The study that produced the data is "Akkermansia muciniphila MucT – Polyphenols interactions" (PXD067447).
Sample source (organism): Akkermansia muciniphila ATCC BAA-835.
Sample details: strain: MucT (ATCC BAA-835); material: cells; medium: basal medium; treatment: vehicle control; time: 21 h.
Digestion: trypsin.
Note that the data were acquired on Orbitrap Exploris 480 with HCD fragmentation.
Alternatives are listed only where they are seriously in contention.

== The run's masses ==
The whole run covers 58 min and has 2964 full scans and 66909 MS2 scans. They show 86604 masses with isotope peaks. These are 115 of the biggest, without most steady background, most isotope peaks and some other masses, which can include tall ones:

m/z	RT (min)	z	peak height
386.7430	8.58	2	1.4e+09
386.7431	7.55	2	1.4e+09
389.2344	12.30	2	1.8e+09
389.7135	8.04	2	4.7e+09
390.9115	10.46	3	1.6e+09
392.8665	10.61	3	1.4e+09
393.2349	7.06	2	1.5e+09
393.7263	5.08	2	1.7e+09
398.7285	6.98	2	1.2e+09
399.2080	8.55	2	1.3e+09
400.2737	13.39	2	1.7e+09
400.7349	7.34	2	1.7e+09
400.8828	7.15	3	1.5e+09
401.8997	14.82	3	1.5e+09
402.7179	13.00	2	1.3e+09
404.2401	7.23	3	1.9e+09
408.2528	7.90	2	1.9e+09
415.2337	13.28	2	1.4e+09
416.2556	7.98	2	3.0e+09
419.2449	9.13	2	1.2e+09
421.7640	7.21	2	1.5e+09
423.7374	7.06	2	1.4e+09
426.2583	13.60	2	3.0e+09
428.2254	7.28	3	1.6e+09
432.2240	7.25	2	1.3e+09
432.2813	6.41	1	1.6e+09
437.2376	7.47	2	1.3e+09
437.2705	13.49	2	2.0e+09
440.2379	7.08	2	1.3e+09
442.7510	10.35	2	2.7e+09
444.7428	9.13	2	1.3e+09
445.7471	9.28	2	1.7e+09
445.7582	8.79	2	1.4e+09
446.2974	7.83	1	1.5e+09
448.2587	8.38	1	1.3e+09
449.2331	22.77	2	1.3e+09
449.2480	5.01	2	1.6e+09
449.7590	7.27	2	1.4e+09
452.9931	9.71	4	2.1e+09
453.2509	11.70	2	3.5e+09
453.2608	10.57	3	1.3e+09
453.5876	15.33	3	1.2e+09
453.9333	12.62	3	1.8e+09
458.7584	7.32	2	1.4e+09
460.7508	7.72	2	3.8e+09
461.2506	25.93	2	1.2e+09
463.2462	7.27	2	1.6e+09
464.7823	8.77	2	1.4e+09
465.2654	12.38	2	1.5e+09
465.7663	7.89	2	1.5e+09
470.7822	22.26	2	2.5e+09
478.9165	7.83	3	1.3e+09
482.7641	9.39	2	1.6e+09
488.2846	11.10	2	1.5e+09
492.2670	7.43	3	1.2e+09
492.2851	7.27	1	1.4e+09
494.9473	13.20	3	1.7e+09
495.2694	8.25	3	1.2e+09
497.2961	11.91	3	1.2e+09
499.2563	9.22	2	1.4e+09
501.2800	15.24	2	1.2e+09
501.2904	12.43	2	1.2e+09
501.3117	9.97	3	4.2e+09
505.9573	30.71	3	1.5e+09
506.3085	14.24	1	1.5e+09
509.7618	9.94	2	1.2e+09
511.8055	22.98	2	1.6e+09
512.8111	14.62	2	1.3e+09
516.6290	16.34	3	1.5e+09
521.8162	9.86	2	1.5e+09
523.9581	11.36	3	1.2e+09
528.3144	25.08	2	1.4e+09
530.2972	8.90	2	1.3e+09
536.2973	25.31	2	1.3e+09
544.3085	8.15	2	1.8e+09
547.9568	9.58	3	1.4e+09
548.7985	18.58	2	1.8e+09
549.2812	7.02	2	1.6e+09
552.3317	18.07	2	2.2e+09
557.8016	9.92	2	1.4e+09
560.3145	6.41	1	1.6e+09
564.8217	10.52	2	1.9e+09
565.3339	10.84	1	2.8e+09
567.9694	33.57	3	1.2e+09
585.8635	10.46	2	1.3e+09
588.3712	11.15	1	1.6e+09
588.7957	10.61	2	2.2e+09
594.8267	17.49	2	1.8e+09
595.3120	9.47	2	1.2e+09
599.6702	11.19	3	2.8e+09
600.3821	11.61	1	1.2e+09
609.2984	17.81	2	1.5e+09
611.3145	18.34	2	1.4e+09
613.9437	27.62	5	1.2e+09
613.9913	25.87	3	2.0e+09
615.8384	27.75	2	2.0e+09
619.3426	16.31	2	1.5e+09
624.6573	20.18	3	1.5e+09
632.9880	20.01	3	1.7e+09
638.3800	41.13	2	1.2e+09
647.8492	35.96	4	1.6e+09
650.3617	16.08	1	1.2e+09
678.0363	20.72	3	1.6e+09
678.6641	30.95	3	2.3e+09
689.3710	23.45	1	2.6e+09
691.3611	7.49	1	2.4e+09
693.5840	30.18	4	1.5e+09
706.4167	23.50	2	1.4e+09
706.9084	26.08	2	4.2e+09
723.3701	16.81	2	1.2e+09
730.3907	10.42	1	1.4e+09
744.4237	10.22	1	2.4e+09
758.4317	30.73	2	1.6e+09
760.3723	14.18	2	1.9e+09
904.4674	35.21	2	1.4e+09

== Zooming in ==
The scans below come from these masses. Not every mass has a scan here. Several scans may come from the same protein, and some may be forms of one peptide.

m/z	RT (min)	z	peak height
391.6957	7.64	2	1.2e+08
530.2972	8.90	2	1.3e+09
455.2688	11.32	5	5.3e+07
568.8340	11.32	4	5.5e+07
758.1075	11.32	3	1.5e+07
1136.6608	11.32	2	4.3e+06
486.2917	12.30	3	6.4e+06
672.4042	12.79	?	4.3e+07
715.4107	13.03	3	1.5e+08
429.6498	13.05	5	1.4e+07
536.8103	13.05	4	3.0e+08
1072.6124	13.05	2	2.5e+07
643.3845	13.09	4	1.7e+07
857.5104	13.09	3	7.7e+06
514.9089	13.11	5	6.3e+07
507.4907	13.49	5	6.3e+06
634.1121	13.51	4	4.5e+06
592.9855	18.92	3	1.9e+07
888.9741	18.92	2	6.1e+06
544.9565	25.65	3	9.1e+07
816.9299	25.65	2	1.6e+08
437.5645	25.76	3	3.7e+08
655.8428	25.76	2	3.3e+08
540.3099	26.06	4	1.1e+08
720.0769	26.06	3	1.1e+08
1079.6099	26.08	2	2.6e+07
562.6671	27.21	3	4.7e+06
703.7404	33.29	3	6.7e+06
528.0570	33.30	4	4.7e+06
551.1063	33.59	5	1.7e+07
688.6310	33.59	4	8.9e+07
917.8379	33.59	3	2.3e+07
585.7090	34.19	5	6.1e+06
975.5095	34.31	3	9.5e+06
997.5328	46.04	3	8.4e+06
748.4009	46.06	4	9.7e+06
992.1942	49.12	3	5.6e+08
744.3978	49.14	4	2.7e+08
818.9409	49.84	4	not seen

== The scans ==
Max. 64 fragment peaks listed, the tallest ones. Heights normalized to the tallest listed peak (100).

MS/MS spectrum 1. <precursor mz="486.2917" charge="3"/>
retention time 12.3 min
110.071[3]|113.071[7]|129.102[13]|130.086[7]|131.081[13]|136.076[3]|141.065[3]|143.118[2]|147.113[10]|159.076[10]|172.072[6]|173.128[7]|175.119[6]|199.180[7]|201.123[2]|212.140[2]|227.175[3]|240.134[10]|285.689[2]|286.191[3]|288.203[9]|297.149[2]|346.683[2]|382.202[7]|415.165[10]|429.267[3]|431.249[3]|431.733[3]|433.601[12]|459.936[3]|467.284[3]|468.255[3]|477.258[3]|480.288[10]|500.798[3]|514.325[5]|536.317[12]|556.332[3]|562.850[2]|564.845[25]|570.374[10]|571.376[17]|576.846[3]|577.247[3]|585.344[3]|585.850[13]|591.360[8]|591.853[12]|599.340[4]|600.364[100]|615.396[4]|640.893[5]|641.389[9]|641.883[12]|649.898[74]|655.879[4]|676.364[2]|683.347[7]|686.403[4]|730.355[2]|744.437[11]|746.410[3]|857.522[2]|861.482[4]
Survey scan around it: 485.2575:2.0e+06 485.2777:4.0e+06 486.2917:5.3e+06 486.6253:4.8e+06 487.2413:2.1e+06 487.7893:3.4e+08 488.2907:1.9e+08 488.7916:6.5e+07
Sequence: GTVATGRIERGVIK [moderate]; GTVATGRIERGIVK [very low]
The evidence is split between these peptides.
Protein: Elongation factor Tu (tuf, B2UQY9), if the peptide is right
Marked peaks for the leading candidate:
- y11(2+), 600.364
- y12(2+), 649.898
- y10(2+), 564.845
- a2, 131.081
- y1-H2O, 129.102
- y11-NH3(2+), 591.853
- y12(3+), 433.601
- b2, 159.076
- b3-H2O, 240.134
- precursor-H2O(3+), 480.288
- y1, 147.113
- y12-NH3(2+), 641.389
- y11-H2O(2+), 591.360
- int TV-CO, 173.128
- y1-NH3, 130.086
- y12-H2O(2+), 640.893
- y9(2+), 514.325
- b12(2+), 599.340
- b13(2+), 655.879
- y10-NH3(2+), 556.332
- y13(3+), 467.284
- b2-H2O, 141.065
- int TV, 201.123

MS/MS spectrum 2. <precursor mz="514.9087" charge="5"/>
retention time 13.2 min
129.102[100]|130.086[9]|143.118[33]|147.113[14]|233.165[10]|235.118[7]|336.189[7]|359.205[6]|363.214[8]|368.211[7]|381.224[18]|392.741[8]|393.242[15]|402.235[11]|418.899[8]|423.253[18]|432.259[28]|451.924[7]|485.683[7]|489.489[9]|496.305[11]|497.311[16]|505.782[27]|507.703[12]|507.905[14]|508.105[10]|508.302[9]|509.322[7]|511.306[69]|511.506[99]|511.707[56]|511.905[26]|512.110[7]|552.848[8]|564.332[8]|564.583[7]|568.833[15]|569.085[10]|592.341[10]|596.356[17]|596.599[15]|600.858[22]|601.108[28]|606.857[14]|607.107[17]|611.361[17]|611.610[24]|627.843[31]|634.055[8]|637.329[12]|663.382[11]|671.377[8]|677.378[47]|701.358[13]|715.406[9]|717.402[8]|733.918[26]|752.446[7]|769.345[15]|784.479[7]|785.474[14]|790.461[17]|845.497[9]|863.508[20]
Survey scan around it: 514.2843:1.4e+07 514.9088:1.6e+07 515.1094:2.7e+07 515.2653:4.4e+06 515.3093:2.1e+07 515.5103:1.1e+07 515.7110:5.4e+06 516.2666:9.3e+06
Sequence: GLKKEDIERGQVIIKPGTVKPHK [very high]
Protein: Elongation factor Tu (tuf, B2UQY9)
Marked peaks:
- y1-H2O, 129.102
- precursor-NH3(5+), 511.506
- precursor-H2O(5+), 511.306
- precursor-NH3(5+) isotope, 511.707
- b12(2+), 677.378
- a2, 143.118
- b11(2+), 627.843
- y8(2+), 432.259
- precursor-NH3(5+) 2nd isotope, 511.905
- b13(2+), 733.918
- y8, 863.508
- y3, 381.224
- y8-H2O(2+), 423.253
- y16(3+), 596.356
- b14(2+), 790.461
- y1, 147.113
- y9(2+), 496.305
- y1-NH3, 130.086
- y19(3+), 715.406
- y8-H2O, 845.497
- y3-H2O, 363.214
- y10(2+), 552.848
- b11(3+), 418.899
- y17(3+), 634.055
- b6, 671.377
- int PH, 235.118
- b12(3+), 451.924
- precursor-NH3(5+) 3rd isotope, 512.110
- b6(2+), 336.189
- y4, 509.322

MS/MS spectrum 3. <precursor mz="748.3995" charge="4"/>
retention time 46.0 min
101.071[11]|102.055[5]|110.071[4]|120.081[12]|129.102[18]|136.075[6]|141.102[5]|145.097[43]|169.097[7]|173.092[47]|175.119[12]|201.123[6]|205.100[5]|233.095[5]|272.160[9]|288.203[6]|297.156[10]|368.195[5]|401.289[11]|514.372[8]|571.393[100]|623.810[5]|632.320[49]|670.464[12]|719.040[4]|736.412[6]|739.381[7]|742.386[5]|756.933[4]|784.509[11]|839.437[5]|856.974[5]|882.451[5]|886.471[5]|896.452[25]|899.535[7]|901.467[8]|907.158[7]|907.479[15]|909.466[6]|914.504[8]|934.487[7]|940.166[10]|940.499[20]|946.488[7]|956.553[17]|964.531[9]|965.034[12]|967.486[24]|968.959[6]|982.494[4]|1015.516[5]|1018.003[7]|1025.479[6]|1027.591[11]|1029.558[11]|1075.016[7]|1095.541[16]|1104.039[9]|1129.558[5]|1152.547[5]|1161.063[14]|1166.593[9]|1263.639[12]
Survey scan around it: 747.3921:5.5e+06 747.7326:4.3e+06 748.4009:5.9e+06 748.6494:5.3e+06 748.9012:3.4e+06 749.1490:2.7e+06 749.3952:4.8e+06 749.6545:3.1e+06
Sequence: TAVTDIEM(+15.99)FRKLLDEGQAGDNVGLLLR [high]
Protein: Elongation factor Tu (tuf, B2UQY9)
Marked peaks:
- y5, 571.393
- b2, 173.092
- a2, 145.097
- y25(3+) isotope, 940.499
- y9, 956.553
- b21(2+), 1161.063
- y1, 175.119
- F immonium, 120.081
- y6, 670.464
- y3, 401.289
- Q immonium, 101.071
- y7, 784.509
- y10, 1027.591
- y25(3+), 940.166
- b3, 272.160
- b20(2+), 1104.039
- y4, 514.372
- y8, 899.535
- b18(2+), 1018.003
- b16-H2O(2+), 909.466
- int VT, 201.123
- y2, 288.203
- E immonium, 102.055
- b21-NH3(2+), 1152.547
- b17(2+), 982.494
Likely co-fragmented peptide: MTPAQAGCFLMGLR, 2+, precursor 748.37. Ions: b2 233.095, y8 896.452, y9 967.486, y10 1095.541, y12 1263.639

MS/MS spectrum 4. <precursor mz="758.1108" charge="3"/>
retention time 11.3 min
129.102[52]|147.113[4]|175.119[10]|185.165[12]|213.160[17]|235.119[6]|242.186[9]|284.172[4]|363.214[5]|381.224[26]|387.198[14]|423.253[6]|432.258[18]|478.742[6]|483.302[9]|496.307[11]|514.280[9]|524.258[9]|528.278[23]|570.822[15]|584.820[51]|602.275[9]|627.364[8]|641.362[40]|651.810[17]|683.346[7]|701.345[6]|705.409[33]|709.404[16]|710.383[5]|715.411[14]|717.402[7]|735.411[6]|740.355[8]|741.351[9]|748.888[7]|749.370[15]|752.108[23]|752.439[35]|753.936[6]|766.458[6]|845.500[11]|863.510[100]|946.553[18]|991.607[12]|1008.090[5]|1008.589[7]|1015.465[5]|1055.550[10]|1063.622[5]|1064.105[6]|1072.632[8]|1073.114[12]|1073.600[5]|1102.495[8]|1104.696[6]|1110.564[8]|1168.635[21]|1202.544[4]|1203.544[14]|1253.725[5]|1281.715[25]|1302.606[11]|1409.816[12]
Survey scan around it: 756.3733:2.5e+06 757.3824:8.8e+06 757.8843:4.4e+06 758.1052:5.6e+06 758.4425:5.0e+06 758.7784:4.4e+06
Compared with scan 2, this peptide measures about 298.20 Da lighter. The peaks in common include scan 2's y1, y3, y8, y8(2+), y9(2+) and y19(3+). Moved by the same mass, divided by the ion's charge: scan 2's b11(2+) to 478.742 (b8(2+) here), b12(2+) to 528.278 (b9(2+) here), b13(2+) to 584.820 (b10(2+) here), b14(2+) to 641.362 (b11(2+) here).
Sequence: KEDIERGQVIIKPGTVKPHK [very high]
Protein: Elongation factor Tu (tuf, B2UQY9)
Marked peaks:
- y8, 863.510
- y1-H2O, 129.102
- b10(2+), 584.820
- b11(2+), 641.362
- precursor-NH3(3+), 752.439
- b12(2+), 705.409
- y3, 381.224
- b11, 1281.715
- b9(2+), 528.278
- precursor-H2O(3+), 752.108
- b10, 1168.635
- y8(2+), 432.258
- b17(2+), 946.553
- int VI, 213.160
- y19(3+), 715.411
- y9, 991.607
- int VI-CO, 185.165
- b12, 1409.816
- y8-H2O, 845.500
- y9(2+), 496.307
- b9, 1055.550
- int IK, 242.186
- y18(2+) isotope, 1008.589
- y19-NH3(2+), 1064.105
- y7, 766.458
- y10, 1104.696
- b4-NH3(2+), 235.119
- b8(2+), 478.742
- y8-H2O(2+), 423.253
- b13(2+), 753.936
- a11, 1253.725
- y3-H2O, 363.214
- y18(2+), 1008.090
- y1, 147.113
- y2, 284.172

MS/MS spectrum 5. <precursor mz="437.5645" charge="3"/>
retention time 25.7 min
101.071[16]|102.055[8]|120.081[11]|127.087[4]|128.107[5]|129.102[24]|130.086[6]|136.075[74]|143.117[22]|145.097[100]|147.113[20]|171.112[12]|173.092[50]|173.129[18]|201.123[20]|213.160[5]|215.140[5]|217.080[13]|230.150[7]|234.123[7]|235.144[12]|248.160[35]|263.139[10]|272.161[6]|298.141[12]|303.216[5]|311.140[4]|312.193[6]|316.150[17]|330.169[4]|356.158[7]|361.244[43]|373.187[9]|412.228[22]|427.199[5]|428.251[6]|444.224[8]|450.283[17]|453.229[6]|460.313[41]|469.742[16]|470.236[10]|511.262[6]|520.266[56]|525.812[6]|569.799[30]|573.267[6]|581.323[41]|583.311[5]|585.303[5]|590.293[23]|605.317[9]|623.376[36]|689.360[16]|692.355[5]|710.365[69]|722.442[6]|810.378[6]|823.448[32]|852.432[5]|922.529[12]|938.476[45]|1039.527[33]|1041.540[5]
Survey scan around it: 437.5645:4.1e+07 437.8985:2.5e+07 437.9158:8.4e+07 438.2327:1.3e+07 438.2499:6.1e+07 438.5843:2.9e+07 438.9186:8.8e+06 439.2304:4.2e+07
Sequence: TAVTDIEMFRK [very high]
Protein: Elongation factor Tu (tuf, B2UQY9)
Marked peaks:
- a2, 145.097
- y5, 710.365
- y8(2+), 520.266
- b2, 173.092
- y7, 938.476
- y4, 581.323
- y8, 1039.527
- y6, 823.448
- y9(2+), 569.799
- y1-H2O, 129.102
- y6(2+), 412.228
- int AV-CO, 143.117
- y1, 147.113
- int VT, 201.123
- int VT-CO, 173.129
- int VTD, 316.150
- y3, 450.283
- y7(2+), 469.742
- int TD, 217.080
- int AV, 171.112
- int VTD-H2O, 298.141
- F immonium, 120.081
- y10(2+), 605.317
- E immonium, 102.055
- y8-H2O(2+), 511.262
- y1-NH3, 130.086
- b3, 272.161
- y2, 303.216
- y5-H2O, 692.355
- b6-H2O, 583.311
- int TDI, 330.169
Likely co-fragmented peptide: NFKAEVYVLTK, 3+, precursor 437.91. Ions: y2 248.160, y3 361.244, y4 460.313, b5 590.293, y5 623.376, b6 689.360, y6 722.442, y8 922.529

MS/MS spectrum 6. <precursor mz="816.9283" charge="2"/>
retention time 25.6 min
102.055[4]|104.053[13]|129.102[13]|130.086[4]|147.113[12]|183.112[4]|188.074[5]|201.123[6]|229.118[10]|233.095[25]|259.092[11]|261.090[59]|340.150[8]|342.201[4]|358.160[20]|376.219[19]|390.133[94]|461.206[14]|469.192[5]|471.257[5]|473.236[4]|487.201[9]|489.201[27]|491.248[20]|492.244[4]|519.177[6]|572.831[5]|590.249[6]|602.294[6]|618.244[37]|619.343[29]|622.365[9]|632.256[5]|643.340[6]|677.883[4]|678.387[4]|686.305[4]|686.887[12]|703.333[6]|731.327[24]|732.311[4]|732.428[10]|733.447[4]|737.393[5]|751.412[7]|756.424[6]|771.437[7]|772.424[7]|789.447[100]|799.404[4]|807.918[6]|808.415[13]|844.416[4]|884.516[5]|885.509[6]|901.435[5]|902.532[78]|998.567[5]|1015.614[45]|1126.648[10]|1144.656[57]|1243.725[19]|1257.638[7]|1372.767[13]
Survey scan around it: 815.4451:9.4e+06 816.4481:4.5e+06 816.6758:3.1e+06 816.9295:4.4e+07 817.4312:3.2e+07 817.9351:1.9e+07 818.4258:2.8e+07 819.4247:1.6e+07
Sequence: MEEVEIIGIKDTQK [very high]
Protein: Elongation factor Tu (tuf, B2UQY9)
Marked peaks:
- y7, 789.447
- b3, 390.133
- y8, 902.532
- b2, 261.090
- y10, 1144.656
- y9, 1015.614
- b5, 618.244
- y5, 619.343
- b4, 489.201
- a2, 233.095
- b6, 731.327
- int EEV, 358.160
- y4, 491.248
- y3, 376.219
- y11, 1243.725
- a4, 461.206
- y1-H2O, 129.102
- precursor-NH3(2+), 808.415
- M immonium, 104.053
- y12, 1372.767
- y1, 147.113
- y12(2+), 686.887
- int EE, 259.092
- y6, 732.428
- y10-H2O, 1126.648
- int EV, 229.118
- y11(2+), 622.365
- int EEVE, 487.201
- int EEV-H2O, 340.150
- y7-NH3, 772.424
- y7-H2O, 771.437
- y13(2+), 751.412
- b11, 1257.638
- a6, 703.333
- precursor-H2O(2+), 807.918
- y8-NH3, 885.509
- a5, 590.249
- int EV-CO, 201.123
- y10(2+), 572.831
- y8-H2O, 884.516
- b8, 901.435
- y1-NH3, 130.086
- int VEI, 342.201
- y4-H2O, 473.236
- b7, 844.416
- E immonium, 102.055
- y12-H2O(2+) isotope, 678.387
- y12-H2O(2+), 677.883

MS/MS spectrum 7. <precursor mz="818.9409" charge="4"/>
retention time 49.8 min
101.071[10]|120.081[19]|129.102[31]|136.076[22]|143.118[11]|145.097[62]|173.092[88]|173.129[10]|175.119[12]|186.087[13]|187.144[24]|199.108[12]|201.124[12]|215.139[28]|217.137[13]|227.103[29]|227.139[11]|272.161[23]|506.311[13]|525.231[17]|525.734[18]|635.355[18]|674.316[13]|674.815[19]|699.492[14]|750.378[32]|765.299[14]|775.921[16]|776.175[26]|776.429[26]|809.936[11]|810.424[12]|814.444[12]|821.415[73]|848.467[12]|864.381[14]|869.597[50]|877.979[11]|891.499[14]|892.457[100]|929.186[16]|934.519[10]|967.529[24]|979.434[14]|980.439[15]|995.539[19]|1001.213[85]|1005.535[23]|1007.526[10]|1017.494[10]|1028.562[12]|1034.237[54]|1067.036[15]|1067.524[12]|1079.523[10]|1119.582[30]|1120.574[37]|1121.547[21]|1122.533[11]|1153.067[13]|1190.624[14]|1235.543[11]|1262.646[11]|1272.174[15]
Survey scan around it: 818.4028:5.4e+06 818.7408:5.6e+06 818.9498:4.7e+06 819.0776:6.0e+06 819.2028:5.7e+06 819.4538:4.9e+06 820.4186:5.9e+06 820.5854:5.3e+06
Compared with scan 3, the neutral mass is about 282.17 Da heavier. The peaks in common include scan 3's b2 and b3. Shifted by that mass, divided by the ion's charge: scan 3's y25(3+) to 1034.237 (y28(3+) here).
Sequence: TAVTDIEMFRKLLDEGQAGDNVGLLLRGLK [high]
Protein: Elongation factor Tu (tuf, B2UQY9)
Marked peaks:
- b2, 173.092
- y27(3+), 1001.213
- a2, 145.097
- y28(3+), 1034.237
- y8, 869.597
- y1-H2O, 129.102
- y26(3+), 967.529
- b3, 272.161
- F immonium, 120.081
- y25(3+), 929.186
- y24(3+), 891.499
- y6, 699.492
- b21(2+), 1153.067
- precursor-H2O(4+), 814.444
- y23(3+), 848.467
- y17(2+), 877.979
- y18(2+), 934.519
- Q immonium, 101.071
Likely co-fragmented peptide: ITPEPDYYVNAANLAADEFLAR, 3+, precursor 818.41. Ions: y1 175.119, b2 215.139, y4 506.311, y5 635.355, y6 750.378, y7 821.415, y8 892.457, y9 1005.535, y10 1119.582, y11 1190.624

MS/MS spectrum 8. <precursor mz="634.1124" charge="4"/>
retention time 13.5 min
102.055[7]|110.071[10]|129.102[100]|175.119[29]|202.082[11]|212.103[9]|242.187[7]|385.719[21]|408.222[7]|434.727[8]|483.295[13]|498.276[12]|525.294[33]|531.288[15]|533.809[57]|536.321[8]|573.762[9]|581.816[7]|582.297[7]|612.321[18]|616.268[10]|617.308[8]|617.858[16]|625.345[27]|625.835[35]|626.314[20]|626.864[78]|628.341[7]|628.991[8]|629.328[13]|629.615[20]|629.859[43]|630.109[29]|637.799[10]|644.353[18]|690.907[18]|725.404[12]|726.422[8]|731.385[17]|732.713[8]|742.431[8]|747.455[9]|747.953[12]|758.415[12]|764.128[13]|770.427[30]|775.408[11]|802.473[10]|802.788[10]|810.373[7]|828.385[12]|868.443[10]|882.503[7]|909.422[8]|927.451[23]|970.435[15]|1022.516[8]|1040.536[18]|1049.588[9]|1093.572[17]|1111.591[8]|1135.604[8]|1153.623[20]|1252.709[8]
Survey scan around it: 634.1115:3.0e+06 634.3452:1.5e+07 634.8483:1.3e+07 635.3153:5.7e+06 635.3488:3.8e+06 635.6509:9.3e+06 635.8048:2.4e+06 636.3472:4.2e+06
Sequence: EDIERGQVIIKPGTVKPHKNFK [high]
Protein: Elongation factor Tu (tuf, B2UQY9)
Marked peaks:
- y1-H2O, 129.102
- y11(2+), 626.864
- precursor-NH3(4+), 629.859
- y6, 770.427
- precursor-NH3(4+) isotope, 630.109
- b8, 927.451
- y6(2+), 385.719
- b10, 1153.623
- precursor-H2O(4+), 629.615
- y12(2+), 690.907
- b9, 1040.536
- y11-H2O(2+), 617.858
- int PGTVK, 483.295
- y13(2+) isotope, 747.953
- b7, 828.385
- H immonium, 110.071
- y13(2+), 747.455
- b10-H2O, 1135.604
- y4, 536.321
- y11, 1252.709
- b9-H2O, 1022.516
- b16(2+), 882.503
- y3, 408.222
- a1, 102.055
- b7-H2O, 810.373

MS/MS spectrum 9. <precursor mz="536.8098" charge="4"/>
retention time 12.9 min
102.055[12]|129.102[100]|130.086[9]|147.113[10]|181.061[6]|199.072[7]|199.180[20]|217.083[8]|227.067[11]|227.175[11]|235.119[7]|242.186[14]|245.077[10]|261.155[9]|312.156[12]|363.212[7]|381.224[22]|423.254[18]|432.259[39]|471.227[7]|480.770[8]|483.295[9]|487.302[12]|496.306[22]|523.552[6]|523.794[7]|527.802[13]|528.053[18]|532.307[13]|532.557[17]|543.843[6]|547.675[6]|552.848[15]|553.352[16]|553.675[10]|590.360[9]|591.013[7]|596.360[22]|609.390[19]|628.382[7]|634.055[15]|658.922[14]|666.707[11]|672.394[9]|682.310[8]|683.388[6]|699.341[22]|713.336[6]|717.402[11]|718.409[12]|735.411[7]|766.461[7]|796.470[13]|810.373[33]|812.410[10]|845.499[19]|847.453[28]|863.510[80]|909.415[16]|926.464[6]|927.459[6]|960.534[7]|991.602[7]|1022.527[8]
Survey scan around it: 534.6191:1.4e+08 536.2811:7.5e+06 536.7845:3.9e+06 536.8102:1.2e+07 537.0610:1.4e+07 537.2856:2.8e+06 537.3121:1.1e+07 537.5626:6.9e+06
Relative to scan 4, the neutral mass is about 128.10 Da lighter. Shared peaks include scan 4's y1, y3, y7, y8, y8(2+), y9 and y9(2+). Shifted by that mass: scan 4's b9 to 927.459 (b8 here).
Sequence: EDIERGQVIIKPGTVKPHK [very high]
Protein: Elongation factor Tu (tuf, B2UQY9)
Marked peaks:
- y1-H2O, 129.102
- y8, 863.510
- y8(2+), 432.259
- b7-H2O, 810.373
- y16(3+), 596.360
- y9(2+), 496.306
- y3, 381.224
- int II-CO, 199.180
- y11(2+), 609.390
- y8-H2O, 845.499
- y8-H2O(2+), 423.254
- precursor-NH3(4+), 532.557
- y10(2+) isotope, 553.352
- y17(3+), 634.055
- y10(2+), 552.848
- int IK, 242.186
- y12(2+), 658.922
- precursor-H2O(4+), 532.307
- a1, 102.055
- y9-H2O(2+), 487.302
- b18(3+), 666.707
- b2-H2O, 227.067
- int II, 227.175
- y1, 147.113
- b2, 245.077
- y18(3+), 672.394
- int PGTVK, 483.295
- y1-NH3, 130.086
- b6-H2O, 682.310
- a2, 217.083
- b9-H2O, 1022.527
- y9, 991.602
- int ERGQ, 471.227
- y7, 766.461
- int PH, 235.119
- y3-H2O, 363.212
- y10-H2O(2+), 543.843
- b8, 927.459

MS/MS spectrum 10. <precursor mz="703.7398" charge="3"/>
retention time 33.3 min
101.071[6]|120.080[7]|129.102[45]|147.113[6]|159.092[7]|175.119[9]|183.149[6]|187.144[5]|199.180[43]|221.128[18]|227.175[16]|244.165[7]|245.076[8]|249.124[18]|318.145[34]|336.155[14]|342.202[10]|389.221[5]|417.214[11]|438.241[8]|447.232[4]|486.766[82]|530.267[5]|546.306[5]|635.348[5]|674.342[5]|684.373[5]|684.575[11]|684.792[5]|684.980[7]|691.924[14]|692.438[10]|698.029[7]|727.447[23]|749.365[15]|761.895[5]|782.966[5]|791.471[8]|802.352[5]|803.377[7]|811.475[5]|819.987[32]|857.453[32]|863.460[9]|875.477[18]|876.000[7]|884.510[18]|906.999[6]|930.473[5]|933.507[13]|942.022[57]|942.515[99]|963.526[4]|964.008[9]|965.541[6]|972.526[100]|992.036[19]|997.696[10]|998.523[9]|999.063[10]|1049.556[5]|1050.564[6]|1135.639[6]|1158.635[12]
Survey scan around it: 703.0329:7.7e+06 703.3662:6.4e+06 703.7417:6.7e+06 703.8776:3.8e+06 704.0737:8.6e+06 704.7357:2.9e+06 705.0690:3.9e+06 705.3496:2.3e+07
Sequence: LLDEGQAGDNVGLLLRGLKK [high]
Protein: Elongation factor Tu (tuf, B2UQY9)
Marked peaks:
- y18(2+) isotope, 942.515
- y18(2+), 942.022
- y1-H2O, 129.102
- a2, 199.180
- y16(2+), 819.987
- y14(2+), 727.447
- y17(2+), 884.510
- b2, 227.175
- y13(2+), 691.924
- y18-NH3(2+), 933.507
- b3, 342.202
- y9, 997.696
- y15(2+), 791.471
- y17-NH3(2+), 876.000
- y1, 147.113
- Q immonium, 101.071
- y16-NH3(2+), 811.475
- y15-NH3(2+), 782.966

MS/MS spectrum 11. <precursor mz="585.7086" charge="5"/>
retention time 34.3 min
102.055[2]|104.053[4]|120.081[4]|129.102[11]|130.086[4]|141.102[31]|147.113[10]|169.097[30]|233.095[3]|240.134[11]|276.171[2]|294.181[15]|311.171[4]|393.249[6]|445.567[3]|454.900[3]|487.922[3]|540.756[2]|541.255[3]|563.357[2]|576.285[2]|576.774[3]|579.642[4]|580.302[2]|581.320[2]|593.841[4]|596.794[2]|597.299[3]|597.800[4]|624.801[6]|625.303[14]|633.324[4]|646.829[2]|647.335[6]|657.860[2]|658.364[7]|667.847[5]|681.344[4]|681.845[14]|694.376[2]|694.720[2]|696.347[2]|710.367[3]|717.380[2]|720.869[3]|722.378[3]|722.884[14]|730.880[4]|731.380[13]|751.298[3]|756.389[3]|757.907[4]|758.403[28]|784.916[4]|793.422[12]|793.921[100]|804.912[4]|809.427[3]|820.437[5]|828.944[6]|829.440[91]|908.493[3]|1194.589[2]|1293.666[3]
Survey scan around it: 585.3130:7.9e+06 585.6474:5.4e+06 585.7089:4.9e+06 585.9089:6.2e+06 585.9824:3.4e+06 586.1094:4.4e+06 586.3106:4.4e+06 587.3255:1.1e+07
Relative to scan 5, the neutral mass is about 1613.83 Da heavier. Recurring here: scan 5's y1, y4 and y5.
Sequence: MEEVEIIGIKDTQKTAVTDIEMFRK [low]
Protein: Elongation factor Tu (tuf, B2UQY9), if the peptide is right
Marked peaks:
- y1-H2O, 129.102
- y1, 147.113
- y11-NH3(2+), 647.335
- y1-NH3, 130.086
- F immonium, 120.081
- M immonium, 104.053
- y10-NH3(2+) 2nd isotope, 597.800
- y10-NH3(2+) isotope, 597.299
- a2, 233.095
- y5, 710.367
- y11-NH3, 1293.666
- y4, 581.320
- y18(3+), 694.376
- y10-NH3(2+), 596.794
- E immonium, 102.055
- y11-H2O(2+), 646.829

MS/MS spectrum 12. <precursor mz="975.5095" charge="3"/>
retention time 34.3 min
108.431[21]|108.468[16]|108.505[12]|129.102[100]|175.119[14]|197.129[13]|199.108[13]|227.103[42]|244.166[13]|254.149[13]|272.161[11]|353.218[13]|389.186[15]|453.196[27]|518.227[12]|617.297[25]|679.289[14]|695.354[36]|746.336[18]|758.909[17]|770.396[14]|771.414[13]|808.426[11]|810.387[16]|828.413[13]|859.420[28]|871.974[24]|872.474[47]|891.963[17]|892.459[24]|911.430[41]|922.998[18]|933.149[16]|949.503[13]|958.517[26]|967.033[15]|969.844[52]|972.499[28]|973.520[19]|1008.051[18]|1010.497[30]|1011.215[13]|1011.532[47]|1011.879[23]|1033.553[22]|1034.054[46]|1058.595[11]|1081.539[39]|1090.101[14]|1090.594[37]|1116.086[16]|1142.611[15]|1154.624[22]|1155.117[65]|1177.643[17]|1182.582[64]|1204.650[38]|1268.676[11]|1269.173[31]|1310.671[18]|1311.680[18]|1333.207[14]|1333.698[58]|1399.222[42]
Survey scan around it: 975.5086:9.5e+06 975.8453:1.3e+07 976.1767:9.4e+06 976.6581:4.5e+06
Sequence: KMEEVEIIGIKDTQKTAVTDIEMFR [very high]
Protein: Elongation factor Tu (tuf, B2UQY9)
Marked peaks:
- y10, 1182.582
- precursor-NH3(3+), 969.844
- b15(2+) isotope, 872.474
- b9-H2O, 1011.532
- y18(2+) isotope, 1034.054
- y7, 911.430
- y9, 1081.539
- y19(2+) isotope, 1090.594
- y5, 695.354
- y22(2+) isotope, 1269.173
- y8, 1010.497
- b8, 972.499
- b7, 859.420
- b5, 617.297
- y15(2+) isotope, 892.459
- b15(2+), 871.974
- y20(2+), 1154.624
- y18(2+), 1033.553
- b6, 746.336
- y11 isotope, 1311.680
- y11, 1310.671
- y15(2+), 891.963
- y6, 810.387
- b10, 1142.611
- b3, 389.186
- y19(2+), 1090.101
- y23(2+), 1333.207
- y1, 175.119
- y13(2+), 770.396
- int TAV-H2O, 254.149
- b17-NH3(2+), 949.503
- b4, 518.227
- int TAV, 272.161
- y22(2+), 1268.676

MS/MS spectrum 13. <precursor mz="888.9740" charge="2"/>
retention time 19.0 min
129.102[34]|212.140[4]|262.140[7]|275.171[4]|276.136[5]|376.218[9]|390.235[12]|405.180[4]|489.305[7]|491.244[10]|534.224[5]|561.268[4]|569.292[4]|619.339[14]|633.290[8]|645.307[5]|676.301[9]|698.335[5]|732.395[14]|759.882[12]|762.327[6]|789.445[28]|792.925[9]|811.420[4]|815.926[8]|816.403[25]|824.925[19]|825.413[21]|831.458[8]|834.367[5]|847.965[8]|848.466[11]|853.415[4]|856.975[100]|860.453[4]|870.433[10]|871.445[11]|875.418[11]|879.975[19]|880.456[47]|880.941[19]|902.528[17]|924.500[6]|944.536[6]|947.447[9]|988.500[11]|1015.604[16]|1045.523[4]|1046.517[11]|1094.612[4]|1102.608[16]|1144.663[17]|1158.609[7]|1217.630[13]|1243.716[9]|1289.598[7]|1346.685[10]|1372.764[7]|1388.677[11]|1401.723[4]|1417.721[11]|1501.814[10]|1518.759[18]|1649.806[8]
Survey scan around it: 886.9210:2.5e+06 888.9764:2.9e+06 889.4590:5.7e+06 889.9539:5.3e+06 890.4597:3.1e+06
Relative to scan 6, the neutral mass is about 144.09 Da heavier. The peaks in common include scan 6's y4, y5, y7, y8, y9, y10, y11 and y12. Moved by the same mass: that scan's b2 to 405.180 (b3 here), b3 to 534.224 (b4 here), b4 to 633.290 (b5 here), b5 to 762.327 (b6 here), b6 to 875.418 (b7 here).
Sequence: KM(+15.99)EEVEIIGIKDTQK [very high]
Protein: Elongation factor Tu (tuf, B2UQY9)
Marked peaks:
- precursor-CH4SO(2+), 856.975
- precursor-NH3(2+), 880.456
- y1-H2O, 129.102
- y7, 789.445
- y14-NH3(2+), 816.403
- y14(2+), 824.925
- precursor-H2O(2+), 879.975
- y8, 902.528
- y10, 1144.663
- y9, 1015.604
- y5, 619.339
- b7, 875.418
- b8, 988.500
- y4, 491.244
- y13, 1501.814
- y3, 376.218
- y11, 1243.716
- y14-CH4SO(2+), 792.925
- b14(2+), 815.926
- b5, 633.290
- b10, 1158.609
- y12, 1372.764
- b8-CH4SO, 924.500
- b6, 762.327
- b2, 276.136
- b6-CH4SO, 698.335
- b4, 534.224
- b2-CH4SO, 212.140
- b10-CH4SO, 1094.612
- b12, 1401.723
- b7-CH4SO, 811.420
- b5-CH4SO, 569.292
- b9, 1045.523
- y2, 275.171
- b3, 405.180

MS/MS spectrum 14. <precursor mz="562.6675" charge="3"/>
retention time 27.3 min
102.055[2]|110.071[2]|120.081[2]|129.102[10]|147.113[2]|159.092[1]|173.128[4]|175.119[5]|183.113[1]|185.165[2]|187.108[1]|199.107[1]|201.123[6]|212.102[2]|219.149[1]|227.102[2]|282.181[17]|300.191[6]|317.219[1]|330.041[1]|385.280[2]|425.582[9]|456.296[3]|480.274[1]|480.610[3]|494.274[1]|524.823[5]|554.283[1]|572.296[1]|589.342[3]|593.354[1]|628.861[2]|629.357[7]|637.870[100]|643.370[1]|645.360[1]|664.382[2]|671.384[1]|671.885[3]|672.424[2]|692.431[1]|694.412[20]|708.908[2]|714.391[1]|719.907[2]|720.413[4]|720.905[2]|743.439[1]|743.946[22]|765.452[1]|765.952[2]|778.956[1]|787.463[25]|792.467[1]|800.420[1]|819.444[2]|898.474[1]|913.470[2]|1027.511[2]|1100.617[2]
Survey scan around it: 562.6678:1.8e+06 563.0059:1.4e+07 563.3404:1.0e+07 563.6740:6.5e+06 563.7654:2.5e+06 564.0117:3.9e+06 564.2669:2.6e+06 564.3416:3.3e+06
Sequence: GVIKKMEEVEIIGIK [moderate]; GIVKKMEEVEIIGIK [very low]
The evidence is split between these peptides.
Protein: Elongation factor Tu (tuf, B2UQY9), if the peptide is right
Marked peaks for the leading candidate:
- a2, 129.102
- y3-NH3, 300.191
- y6, 672.424
- y1, 147.113
- y13(2+) isotope, 765.952
- E immonium, 102.055
- y12(2+), 708.908
- b8-NH3, 898.474
- y13(2+), 765.452
- y3, 317.219

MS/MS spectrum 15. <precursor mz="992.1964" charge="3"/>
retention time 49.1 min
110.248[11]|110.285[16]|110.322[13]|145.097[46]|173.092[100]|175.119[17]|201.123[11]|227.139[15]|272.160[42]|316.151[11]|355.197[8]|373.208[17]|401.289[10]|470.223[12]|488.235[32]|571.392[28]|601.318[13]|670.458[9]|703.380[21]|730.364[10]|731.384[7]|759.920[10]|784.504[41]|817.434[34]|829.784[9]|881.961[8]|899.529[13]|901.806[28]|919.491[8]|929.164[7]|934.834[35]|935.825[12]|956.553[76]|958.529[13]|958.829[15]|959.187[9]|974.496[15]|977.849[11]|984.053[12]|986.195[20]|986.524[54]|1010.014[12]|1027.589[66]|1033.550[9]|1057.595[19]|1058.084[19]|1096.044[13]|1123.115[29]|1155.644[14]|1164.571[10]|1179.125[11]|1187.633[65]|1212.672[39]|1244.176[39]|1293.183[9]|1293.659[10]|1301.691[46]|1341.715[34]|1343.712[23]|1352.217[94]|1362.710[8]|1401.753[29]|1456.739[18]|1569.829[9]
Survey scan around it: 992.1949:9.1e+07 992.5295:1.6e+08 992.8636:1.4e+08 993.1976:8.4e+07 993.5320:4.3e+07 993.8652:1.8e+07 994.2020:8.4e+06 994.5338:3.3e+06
Relative to scan 3, this peptide measures about 16.00 Da lighter. The peaks in common include that scan's y1, y3, y5, y6, y7, y8, y9 and y10. Moved by the same mass, divided by the ion's charge: that scan's b17(2+) to 974.496, b18(2+) to 1010.014, b20(2+) to 1096.044, y25(3+) to 934.834.
Sequence: TAVTDIEMFRKLLDEGQAGDNVGLLLR [very high]
Protein: Elongation factor Tu (tuf, B2UQY9)
Marked peaks:
- b2, 173.092
- y24(2+), 1352.217
- y9, 956.553
- y10, 1027.589
- y21(2+), 1187.633
- precursor-NH3(3+), 986.524
- a2, 145.097
- y23(2+), 1301.691
- b3, 272.160
- y7, 784.504
- y12, 1212.672
- y22(2+), 1244.176
- y25(3+), 934.834
- b14(2+), 817.434
- y13, 1341.715
- b5, 488.235
- y20(2+), 1123.115
- y25(2+), 1401.753
- y5, 571.392
- y24(3+), 901.806
- y24-NH3(2+), 1343.712
- b12(2+), 703.380
- precursor-H2O(3+), 986.195
- y19(2+), 1057.595
- y14, 1456.739
- y1, 175.119
- b4, 373.208
- b17(2+), 974.496
- y11, 1155.644
- b20(2+), 1096.044
- b6, 601.318
- y8, 899.529
- y18(2+), 984.053
- b5-H2O, 470.223
- b18(2+), 1010.014
- int VT, 201.123
- y21-NH3(2+), 1179.125
- int VTD, 316.151
- y3, 401.289
- b13(2+), 759.920
- b7, 730.364
- b10, 1164.571
- y15, 1569.829
- y23-NH3(2+), 1293.183
- y6, 670.458
- b15(2+), 881.961
- b4-H2O, 355.197

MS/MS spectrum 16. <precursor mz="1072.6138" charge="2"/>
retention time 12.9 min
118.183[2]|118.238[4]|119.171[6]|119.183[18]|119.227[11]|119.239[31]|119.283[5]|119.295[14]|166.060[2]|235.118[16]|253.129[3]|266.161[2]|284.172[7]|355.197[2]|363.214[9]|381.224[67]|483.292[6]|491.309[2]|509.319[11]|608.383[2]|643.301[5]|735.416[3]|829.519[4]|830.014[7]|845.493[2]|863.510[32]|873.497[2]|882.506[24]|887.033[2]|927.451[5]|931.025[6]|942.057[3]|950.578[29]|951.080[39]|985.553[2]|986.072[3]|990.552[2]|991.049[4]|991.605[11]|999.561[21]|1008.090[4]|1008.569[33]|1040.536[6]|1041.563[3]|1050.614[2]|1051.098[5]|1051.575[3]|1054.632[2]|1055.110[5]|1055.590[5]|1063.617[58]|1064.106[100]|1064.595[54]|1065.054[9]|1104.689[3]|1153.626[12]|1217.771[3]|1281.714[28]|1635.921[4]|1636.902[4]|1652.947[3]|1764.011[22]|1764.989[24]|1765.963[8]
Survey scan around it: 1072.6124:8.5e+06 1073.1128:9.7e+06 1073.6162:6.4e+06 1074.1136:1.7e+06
The same neutral mass as scan 9, in a different charge state and at about the same time. Recurring here: that scan's b8, y3, y8 and y9.
Sequence: EDIERGQVIIKPGTVKPHK [very high]
Protein: Elongation factor Tu (tuf, B2UQY9)
Marked peaks:
- precursor-NH3(2+), 1064.106
- y3, 381.224
- precursor-H2O(2+), 1063.617
- y17(2+) isotope, 951.080
- y8, 863.510
- y17(2+), 950.578
- b11, 1281.714
- b16(2+), 882.506
- b16, 1764.011
- b18(2+), 999.561
- int PH, 235.118
- b10, 1153.626
- y4, 509.319
- y9, 991.605
- y3-H2O, 363.214
- y2, 284.172
- y15(2+) isotope, 830.014
- b17(2+), 931.025
- int PGTVK, 483.292
- b9, 1040.536
- b5, 643.301
- b8, 927.451
- b18-NH3(2+), 991.049
- y15(2+), 829.519
- b15, 1635.921
- y18(2+), 1008.090
- y10, 1104.689
- y17-NH3(2+), 942.057
- y11, 1217.771
- y8-H2O, 845.493
- int PGTV, 355.197
- y2-H2O, 266.161
- b16-H2O(2+), 873.497
- y4-H2O, 491.309
- b18-H2O(2+), 990.552
- y5, 608.383

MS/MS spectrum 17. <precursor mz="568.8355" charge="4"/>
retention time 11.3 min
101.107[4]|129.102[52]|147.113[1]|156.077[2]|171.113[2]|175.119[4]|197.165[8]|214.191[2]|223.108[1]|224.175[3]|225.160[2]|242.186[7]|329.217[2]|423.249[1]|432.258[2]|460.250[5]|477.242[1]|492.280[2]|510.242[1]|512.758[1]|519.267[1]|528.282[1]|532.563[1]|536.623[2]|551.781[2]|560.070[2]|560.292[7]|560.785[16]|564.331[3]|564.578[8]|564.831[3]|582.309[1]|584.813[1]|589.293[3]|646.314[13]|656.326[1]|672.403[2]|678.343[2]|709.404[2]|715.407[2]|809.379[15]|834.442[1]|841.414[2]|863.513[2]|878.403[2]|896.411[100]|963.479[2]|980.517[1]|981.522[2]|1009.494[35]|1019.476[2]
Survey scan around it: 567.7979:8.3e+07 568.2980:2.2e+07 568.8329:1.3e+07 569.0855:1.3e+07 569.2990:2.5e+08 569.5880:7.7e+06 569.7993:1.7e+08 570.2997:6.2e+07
The same neutral mass as scan 4, in a different charge state and at about the same time. The peaks in common include scan 4's b9(2+), b10(2+), y1, y8, y8(2+) and y19(3+).
Sequence: KEDIERGQVIIKPGTVKPHK [high]
Protein: Elongation factor Tu (tuf, B2UQY9)
Marked peaks:
- y1-H2O, 129.102
- precursor-NH3(4+), 564.578
- a1, 101.107
- precursor-NH3(4+) isotope, 564.831
- precursor-H2O(4+), 564.331
- y8(2+), 432.258
- b19(3+), 709.404
- y8, 863.513
- y19(3+), 715.407
- y18(3+), 672.403
- b9(2+), 528.282
- b10(2+), 584.813
- y1, 147.113
- y8-H2O(2+), 423.249
- b9-H2O(2+), 519.267

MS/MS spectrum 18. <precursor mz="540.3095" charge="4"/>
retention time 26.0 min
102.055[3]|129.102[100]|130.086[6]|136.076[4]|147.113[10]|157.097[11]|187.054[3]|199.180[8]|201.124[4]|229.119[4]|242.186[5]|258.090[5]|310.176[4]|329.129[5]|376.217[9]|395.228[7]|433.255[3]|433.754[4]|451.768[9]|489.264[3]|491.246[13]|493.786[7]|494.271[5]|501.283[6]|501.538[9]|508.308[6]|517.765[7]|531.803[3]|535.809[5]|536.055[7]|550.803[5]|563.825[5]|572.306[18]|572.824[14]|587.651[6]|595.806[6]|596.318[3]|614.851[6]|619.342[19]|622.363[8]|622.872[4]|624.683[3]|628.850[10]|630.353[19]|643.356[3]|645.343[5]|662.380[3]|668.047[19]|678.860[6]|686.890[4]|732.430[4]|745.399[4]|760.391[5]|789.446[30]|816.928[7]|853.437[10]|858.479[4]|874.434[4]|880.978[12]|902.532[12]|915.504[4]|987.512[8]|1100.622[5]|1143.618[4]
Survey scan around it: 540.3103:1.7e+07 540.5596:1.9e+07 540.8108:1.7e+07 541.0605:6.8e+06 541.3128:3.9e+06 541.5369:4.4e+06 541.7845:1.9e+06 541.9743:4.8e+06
Compared with scan 6, the neutral mass is about 525.37 Da heavier. The peaks in common include scan 6's y4, y5, y6, y7, y8, y10(2+), y11(2+) and y12(2+). Shifted by that mass: that scan's b3 to 915.504 (b8 here), b5 to 1143.618 (b10 here).
Sequence: GVIKKMEEVEIIGIKDTQK [very high]
Protein: Elongation factor Tu (tuf, B2UQY9)
Marked peaks:
- a2, 129.102
- y7, 789.446
- y5, 619.342
- y17(3+), 668.047
- y16(3+), 630.353
- b10(2+), 572.306
- y10(2+), 572.824
- y4, 491.246
- y15(2+), 880.978
- y8, 902.532
- b2, 157.097
- b11(2+), 628.850
- y1, 147.113
- y3, 376.217
- y8(2+), 451.768
- y11(2+), 622.363
- y14(2+), 816.928
- y7(2+), 395.228
- precursor-NH3(4+), 536.055
- y15(3+), 587.651
- y1-NH3, 130.086
- y13(3+), 501.283
- y9(2+), 508.308
- precursor-H2O(4+), 535.809
- a3, 242.186
- y10-H2O(2+), 563.825
- y12(2+), 686.890
- int EV-CO, 201.124
- y6, 732.430
- b10, 1143.618
- int EV, 229.119
- y5(2+), 310.176
- b8, 915.504
- E immonium, 102.055

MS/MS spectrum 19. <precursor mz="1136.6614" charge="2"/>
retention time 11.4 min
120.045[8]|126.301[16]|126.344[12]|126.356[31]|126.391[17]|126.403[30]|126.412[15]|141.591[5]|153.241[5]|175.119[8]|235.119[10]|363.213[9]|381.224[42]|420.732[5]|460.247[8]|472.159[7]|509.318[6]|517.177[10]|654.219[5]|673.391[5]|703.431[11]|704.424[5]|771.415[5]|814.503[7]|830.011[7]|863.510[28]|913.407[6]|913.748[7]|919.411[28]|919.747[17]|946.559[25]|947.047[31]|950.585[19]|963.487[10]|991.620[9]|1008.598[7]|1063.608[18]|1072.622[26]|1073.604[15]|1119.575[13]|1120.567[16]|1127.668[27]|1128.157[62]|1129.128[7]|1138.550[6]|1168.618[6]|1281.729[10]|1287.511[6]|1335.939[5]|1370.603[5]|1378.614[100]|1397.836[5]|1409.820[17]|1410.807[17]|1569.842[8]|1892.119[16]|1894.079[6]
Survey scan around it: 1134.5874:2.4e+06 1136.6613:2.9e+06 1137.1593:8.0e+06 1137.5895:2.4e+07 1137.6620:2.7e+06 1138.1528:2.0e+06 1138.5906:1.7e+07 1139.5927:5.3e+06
The same neutral mass as scan 4, at another charge and at about the same time. Shared peaks include that scan's b10, b11, b12, b17(2+), y3, y8 and y9.
Sequence: KEDIERGQVIIKPGTVKPHK [high]
Protein: Elongation factor Tu (tuf, B2UQY9)
Marked peaks:
- precursor-NH3(2+), 1128.157
- y3, 381.224
- y8, 863.510
- precursor-H2O(2+), 1127.668
- y19(2+), 1072.622
- b17(2+), 946.559
- y17(2+), 950.585
- b19(2+), 1063.608
- b12, 1409.820
- b17, 1892.119
- b11, 1281.729
- y9, 991.620
- b10, 1168.618
- y4, 509.318
- b6, 771.415

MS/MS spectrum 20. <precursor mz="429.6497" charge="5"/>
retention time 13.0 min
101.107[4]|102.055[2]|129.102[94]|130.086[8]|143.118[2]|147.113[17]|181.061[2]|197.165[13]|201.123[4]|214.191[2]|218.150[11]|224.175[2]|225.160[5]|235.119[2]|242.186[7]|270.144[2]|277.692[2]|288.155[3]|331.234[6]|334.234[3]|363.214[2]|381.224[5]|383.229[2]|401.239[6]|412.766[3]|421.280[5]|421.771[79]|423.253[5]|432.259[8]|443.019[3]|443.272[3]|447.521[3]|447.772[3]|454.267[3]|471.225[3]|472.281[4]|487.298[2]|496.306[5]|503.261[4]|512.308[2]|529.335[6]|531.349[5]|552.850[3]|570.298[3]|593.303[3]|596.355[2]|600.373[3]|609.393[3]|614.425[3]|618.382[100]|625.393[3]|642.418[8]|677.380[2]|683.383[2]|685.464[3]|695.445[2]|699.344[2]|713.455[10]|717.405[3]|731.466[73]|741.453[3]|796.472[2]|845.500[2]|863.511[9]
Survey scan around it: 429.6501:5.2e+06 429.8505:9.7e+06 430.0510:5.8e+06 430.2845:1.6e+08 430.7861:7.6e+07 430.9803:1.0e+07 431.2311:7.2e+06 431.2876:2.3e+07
Same neutral mass as scan 9, at another charge and at about the same time. Recurring here: scan 9's y1, y3, y8, y8(2+), y9(2+), y10(2+), y11(2+) and y16(3+).
Sequence: EDIERGQVIIKPGTVKPHK [high]
Protein: Elongation factor Tu (tuf, B2UQY9)
Marked peaks:
- y1-H2O, 129.102
- y1, 147.113
- y8, 863.511
- y8(2+), 432.259
- y1-NH3, 130.086
- y9(2+), 496.306
- y3, 381.224
- y8-H2O(2+), 423.253
- K immonium, 101.107
- y10(2+), 552.850
- y11(2+), 609.393
- a1, 102.055
- y8-H2O, 845.500
- y3-H2O, 363.214
- y9-H2O(2+), 487.298
- y16(3+), 596.355
Likely co-fragmented peptide: KISSILAK, 2+, precursor 430.28. Ions: y2 218.150, b2 242.186, y3 331.234, b5 529.335, y5 531.349, y6 618.382, b6 642.418, b7 713.455, y7 731.466

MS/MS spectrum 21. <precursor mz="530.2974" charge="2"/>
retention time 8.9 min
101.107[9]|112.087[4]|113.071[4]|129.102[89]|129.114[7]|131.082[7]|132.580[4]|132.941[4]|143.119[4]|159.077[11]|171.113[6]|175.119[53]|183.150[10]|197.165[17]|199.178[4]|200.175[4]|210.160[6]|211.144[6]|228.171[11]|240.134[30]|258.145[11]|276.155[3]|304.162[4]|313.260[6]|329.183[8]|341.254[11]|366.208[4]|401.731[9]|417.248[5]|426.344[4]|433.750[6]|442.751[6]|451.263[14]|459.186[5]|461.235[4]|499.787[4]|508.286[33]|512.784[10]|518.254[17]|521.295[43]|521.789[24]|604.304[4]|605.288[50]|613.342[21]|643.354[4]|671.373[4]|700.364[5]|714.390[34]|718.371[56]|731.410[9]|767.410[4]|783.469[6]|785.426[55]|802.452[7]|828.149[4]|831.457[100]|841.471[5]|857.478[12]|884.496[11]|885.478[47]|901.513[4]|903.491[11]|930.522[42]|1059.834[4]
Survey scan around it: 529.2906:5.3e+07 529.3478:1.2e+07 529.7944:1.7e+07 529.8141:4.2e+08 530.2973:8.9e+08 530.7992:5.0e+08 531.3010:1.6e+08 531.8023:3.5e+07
Sequence: GTVATGRIER [very high]
Protein: Elongation factor Tu (tuf, B2UQY9)
Marked peaks:
- y7-NH3, 785.426
- y1, 175.119
- b9, 885.478
- precursor-H2O(2+), 521.295
- y6-NH3, 714.390
- b3-H2O, 240.134
- precursor-NH3(2+), 521.789
- y5-NH3, 613.342
- y8(2+), 451.263
- y8-NH3, 884.496
- b2, 159.077
- b3, 258.145
- y6, 731.410
- y7(2+), 401.731
- b4, 329.183
- a2, 131.082
- R immonium, 129.114
- y7, 802.452
- int VA, 171.113
- y8-NH3(2+), 442.751
- y3, 417.248
- y2, 304.162
- int VA-CO, 143.119
- y6(2+), 366.208
- y8, 901.513
- R-NH3 immonium, 112.087
- b7, 643.354

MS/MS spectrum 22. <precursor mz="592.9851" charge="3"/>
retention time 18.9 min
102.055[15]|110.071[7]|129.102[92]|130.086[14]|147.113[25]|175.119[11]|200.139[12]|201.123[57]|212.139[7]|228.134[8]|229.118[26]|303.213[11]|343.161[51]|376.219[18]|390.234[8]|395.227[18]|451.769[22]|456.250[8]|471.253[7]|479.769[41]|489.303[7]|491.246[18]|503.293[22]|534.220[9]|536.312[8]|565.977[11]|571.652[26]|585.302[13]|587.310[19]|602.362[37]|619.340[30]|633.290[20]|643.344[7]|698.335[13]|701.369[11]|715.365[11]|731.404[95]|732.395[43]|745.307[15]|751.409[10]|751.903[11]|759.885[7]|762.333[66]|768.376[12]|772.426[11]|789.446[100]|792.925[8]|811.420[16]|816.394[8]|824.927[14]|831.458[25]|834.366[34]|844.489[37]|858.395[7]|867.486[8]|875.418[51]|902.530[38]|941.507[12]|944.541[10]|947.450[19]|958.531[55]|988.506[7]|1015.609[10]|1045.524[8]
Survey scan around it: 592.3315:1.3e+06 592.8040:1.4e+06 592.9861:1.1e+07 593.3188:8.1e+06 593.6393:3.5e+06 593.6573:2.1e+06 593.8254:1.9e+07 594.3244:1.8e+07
Same neutral mass as scan 13, at another charge and at about the same time. Shared peaks include that scan's b9, y3, y4, y5, y7, y8, y9 and y14(2+).
Sequence: KM(+15.99)EEVEIIGIKDTQK [very high]
Protein: Elongation factor Tu (tuf, B2UQY9)
Marked peaks:
- y7, 789.446
- y1-H2O, 129.102
- b6, 762.333
- b7, 875.418
- y8, 902.530
- y5, 619.340
- precursor-CH4SO(3+), 571.652
- y1, 147.113
- y8(2+), 451.769
- b5, 633.290
- precursor-NH3(3+), 587.310
- y4, 491.246
- y3, 376.219
- y7(2+), 395.227
- b7-CH4SO, 811.420
- E immonium, 102.055
- b6-NH3, 745.307
- y14(2+), 824.927
- y1-NH3, 130.086
- b6-CH4SO, 698.335
- y7-NH3, 772.426
- b12(2+), 701.369
- y13(2+), 751.409
- y9, 1015.609
- b4, 534.220
- y14-CH4SO(2+), 792.925
- b9, 1045.524
- b7-NH3, 858.395
- b2-CH4SO, 212.139
- b8, 988.506
Likely co-fragmented peptide: DINIEVAEKR, 2+, precursor 593.83. Ions: y1 175.119, b2 229.118, y2 303.213, b3 343.161, y4 503.293, y5 602.362, y6 731.404, y7 844.489, y8 958.531

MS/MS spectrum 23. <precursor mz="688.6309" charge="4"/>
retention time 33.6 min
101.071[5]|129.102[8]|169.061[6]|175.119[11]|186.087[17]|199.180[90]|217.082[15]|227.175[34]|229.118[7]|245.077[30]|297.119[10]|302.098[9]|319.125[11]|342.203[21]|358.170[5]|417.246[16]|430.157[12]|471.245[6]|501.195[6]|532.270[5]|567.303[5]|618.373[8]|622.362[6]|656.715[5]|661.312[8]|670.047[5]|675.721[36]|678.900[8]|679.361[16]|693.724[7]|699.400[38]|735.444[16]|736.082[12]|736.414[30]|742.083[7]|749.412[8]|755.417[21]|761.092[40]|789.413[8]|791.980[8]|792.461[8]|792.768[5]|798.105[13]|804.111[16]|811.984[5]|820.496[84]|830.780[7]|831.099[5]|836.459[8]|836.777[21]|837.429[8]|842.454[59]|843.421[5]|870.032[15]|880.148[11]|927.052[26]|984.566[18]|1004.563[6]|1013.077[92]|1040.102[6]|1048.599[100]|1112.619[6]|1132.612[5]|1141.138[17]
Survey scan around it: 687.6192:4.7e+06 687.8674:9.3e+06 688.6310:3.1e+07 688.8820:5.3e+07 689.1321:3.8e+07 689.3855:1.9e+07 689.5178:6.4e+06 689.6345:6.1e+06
Compared with scan 10, the neutral mass is about 642.30 Da heavier. The peaks in common include scan 10's b2 and b3. Shifted by that mass, divided by the ion's charge: scan 10's y1 to 789.413 (y6 here), y13(2+) to 1013.077 (y18(2+) here), y14(2+) to 1048.599 (y19(2+) here), y15(2+) to 1112.619 (y20(2+) here), y16(2+) to 1141.138 (y21(2+) here).
Sequence: LLDEGQAGDNVGLLLRGLKKEDIER [very high]
Protein: Elongation factor Tu (tuf, B2UQY9)
Marked peaks:
- y19(2+), 1048.599
- y18(2+), 1013.077
- a2, 199.180
- y14(2+), 820.496
- y23(3+), 842.454
- y21(3+), 761.092
- y19(3+), 699.400
- y18(3+), 675.721
- b2, 227.175
- int DE, 245.077
- y16(2+), 927.052
- b3, 342.203
- y17(2+), 984.566
- y21(2+), 1141.138
- int GQ, 186.087
- y12(2+), 735.444
- y22(3+), 804.111
- y3, 417.246
- y15(2+), 870.032
- int DE-CO, 217.082
- int DEGQ, 430.157
- y24(3+), 880.148
- y1, 175.119
- int DEG, 302.098
- y16(3+), 618.373
- y6, 789.413
- y13(2+), 791.980
- y5, 661.312
- y11(2+), 678.900
- int LD, 229.118
- y20(3+), 742.083
- y18-NH3(2+), 1004.563
- y10(2+), 622.362
- b4, 471.245
- y20(2+), 1112.619
- y21-NH3(2+), 1132.612
- y17(3+), 656.715
- Q immonium, 101.071
- y14-NH3(2+), 811.984
- y4, 532.270

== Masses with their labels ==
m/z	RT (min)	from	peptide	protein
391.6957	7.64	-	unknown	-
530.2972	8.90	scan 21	GTVATGRIER	tuf
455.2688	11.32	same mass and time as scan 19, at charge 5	KEDIERGQVIIKPGTVKPHK	tuf
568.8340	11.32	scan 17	KEDIERGQVIIKPGTVKPHK	tuf
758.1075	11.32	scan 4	KEDIERGQVIIKPGTVKPHK	tuf
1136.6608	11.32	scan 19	KEDIERGQVIIKPGTVKPHK	tuf
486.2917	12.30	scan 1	GTVATGRIERGVIK (uncertain)	tuf, if the peptide is right
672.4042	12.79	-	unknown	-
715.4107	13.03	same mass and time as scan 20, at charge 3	EDIERGQVIIKPGTVKPHK	tuf
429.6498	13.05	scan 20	EDIERGQVIIKPGTVKPHK	tuf
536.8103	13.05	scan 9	EDIERGQVIIKPGTVKPHK	tuf
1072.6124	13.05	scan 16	EDIERGQVIIKPGTVKPHK	tuf
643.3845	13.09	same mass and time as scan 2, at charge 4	GLKKEDIERGQVIIKPGTVKPHK	tuf
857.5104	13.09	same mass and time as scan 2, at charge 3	GLKKEDIERGQVIIKPGTVKPHK	tuf
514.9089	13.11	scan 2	GLKKEDIERGQVIIKPGTVKPHK	tuf
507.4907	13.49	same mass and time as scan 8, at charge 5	EDIERGQVIIKPGTVKPHKNFK	tuf
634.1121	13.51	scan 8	EDIERGQVIIKPGTVKPHKNFK	tuf
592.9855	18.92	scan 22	KM(+15.99)EEVEIIGIKDTQK	tuf
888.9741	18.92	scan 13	KM(+15.99)EEVEIIGIKDTQK	tuf
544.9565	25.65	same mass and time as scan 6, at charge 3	MEEVEIIGIKDTQK	tuf
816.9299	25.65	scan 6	MEEVEIIGIKDTQK	tuf
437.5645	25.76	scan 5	TAVTDIEMFRK	tuf
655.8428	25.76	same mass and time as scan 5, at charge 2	TAVTDIEMFRK	tuf
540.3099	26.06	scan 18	GVIKKMEEVEIIGIKDTQK	tuf
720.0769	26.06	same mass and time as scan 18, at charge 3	GVIKKMEEVEIIGIKDTQK	tuf
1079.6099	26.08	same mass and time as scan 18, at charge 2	GVIKKMEEVEIIGIKDTQK	tuf
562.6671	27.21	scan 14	GVIKKMEEVEIIGIK (uncertain)	tuf, if the peptide is right
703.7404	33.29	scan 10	LLDEGQAGDNVGLLLRGLKK	tuf
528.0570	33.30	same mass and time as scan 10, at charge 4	LLDEGQAGDNVGLLLRGLKK	tuf
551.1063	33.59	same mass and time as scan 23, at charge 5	LLDEGQAGDNVGLLLRGLKKEDIER	tuf
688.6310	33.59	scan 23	LLDEGQAGDNVGLLLRGLKKEDIER	tuf
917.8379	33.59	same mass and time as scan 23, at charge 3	LLDEGQAGDNVGLLLRGLKKEDIER	tuf
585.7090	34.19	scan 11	MEEVEIIGIKDTQKTAVTDIEMFRK (uncertain)	tuf, if the peptide is right
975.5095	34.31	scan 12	KMEEVEIIGIKDTQKTAVTDIEMFR	tuf
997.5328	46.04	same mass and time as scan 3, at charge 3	TAVTDIEM(+15.99)FRKLLDEGQAGDNVGLLLR	tuf
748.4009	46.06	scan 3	TAVTDIEM(+15.99)FRKLLDEGQAGDNVGLLLR	tuf
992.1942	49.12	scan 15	TAVTDIEMFRKLLDEGQAGDNVGLLLR	tuf
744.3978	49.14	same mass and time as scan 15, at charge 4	TAVTDIEMFRKLLDEGQAGDNVGLLLR	tuf
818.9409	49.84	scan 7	TAVTDIEMFRKLLDEGQAGDNVGLLLRGLK	tuf

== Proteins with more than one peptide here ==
- Scans 2, 3, 4, 5, 6, 7, 8, 9, 10, 12, 13, 15, 16, 17, 18, 19, 20, 21, 22 and 23: 14 peptides of Elongation factor Tu (tuf, B2UQY9). These scans cover residues 225-306 of its 394 residues. Scans 1, 11 and 14 may belong here too.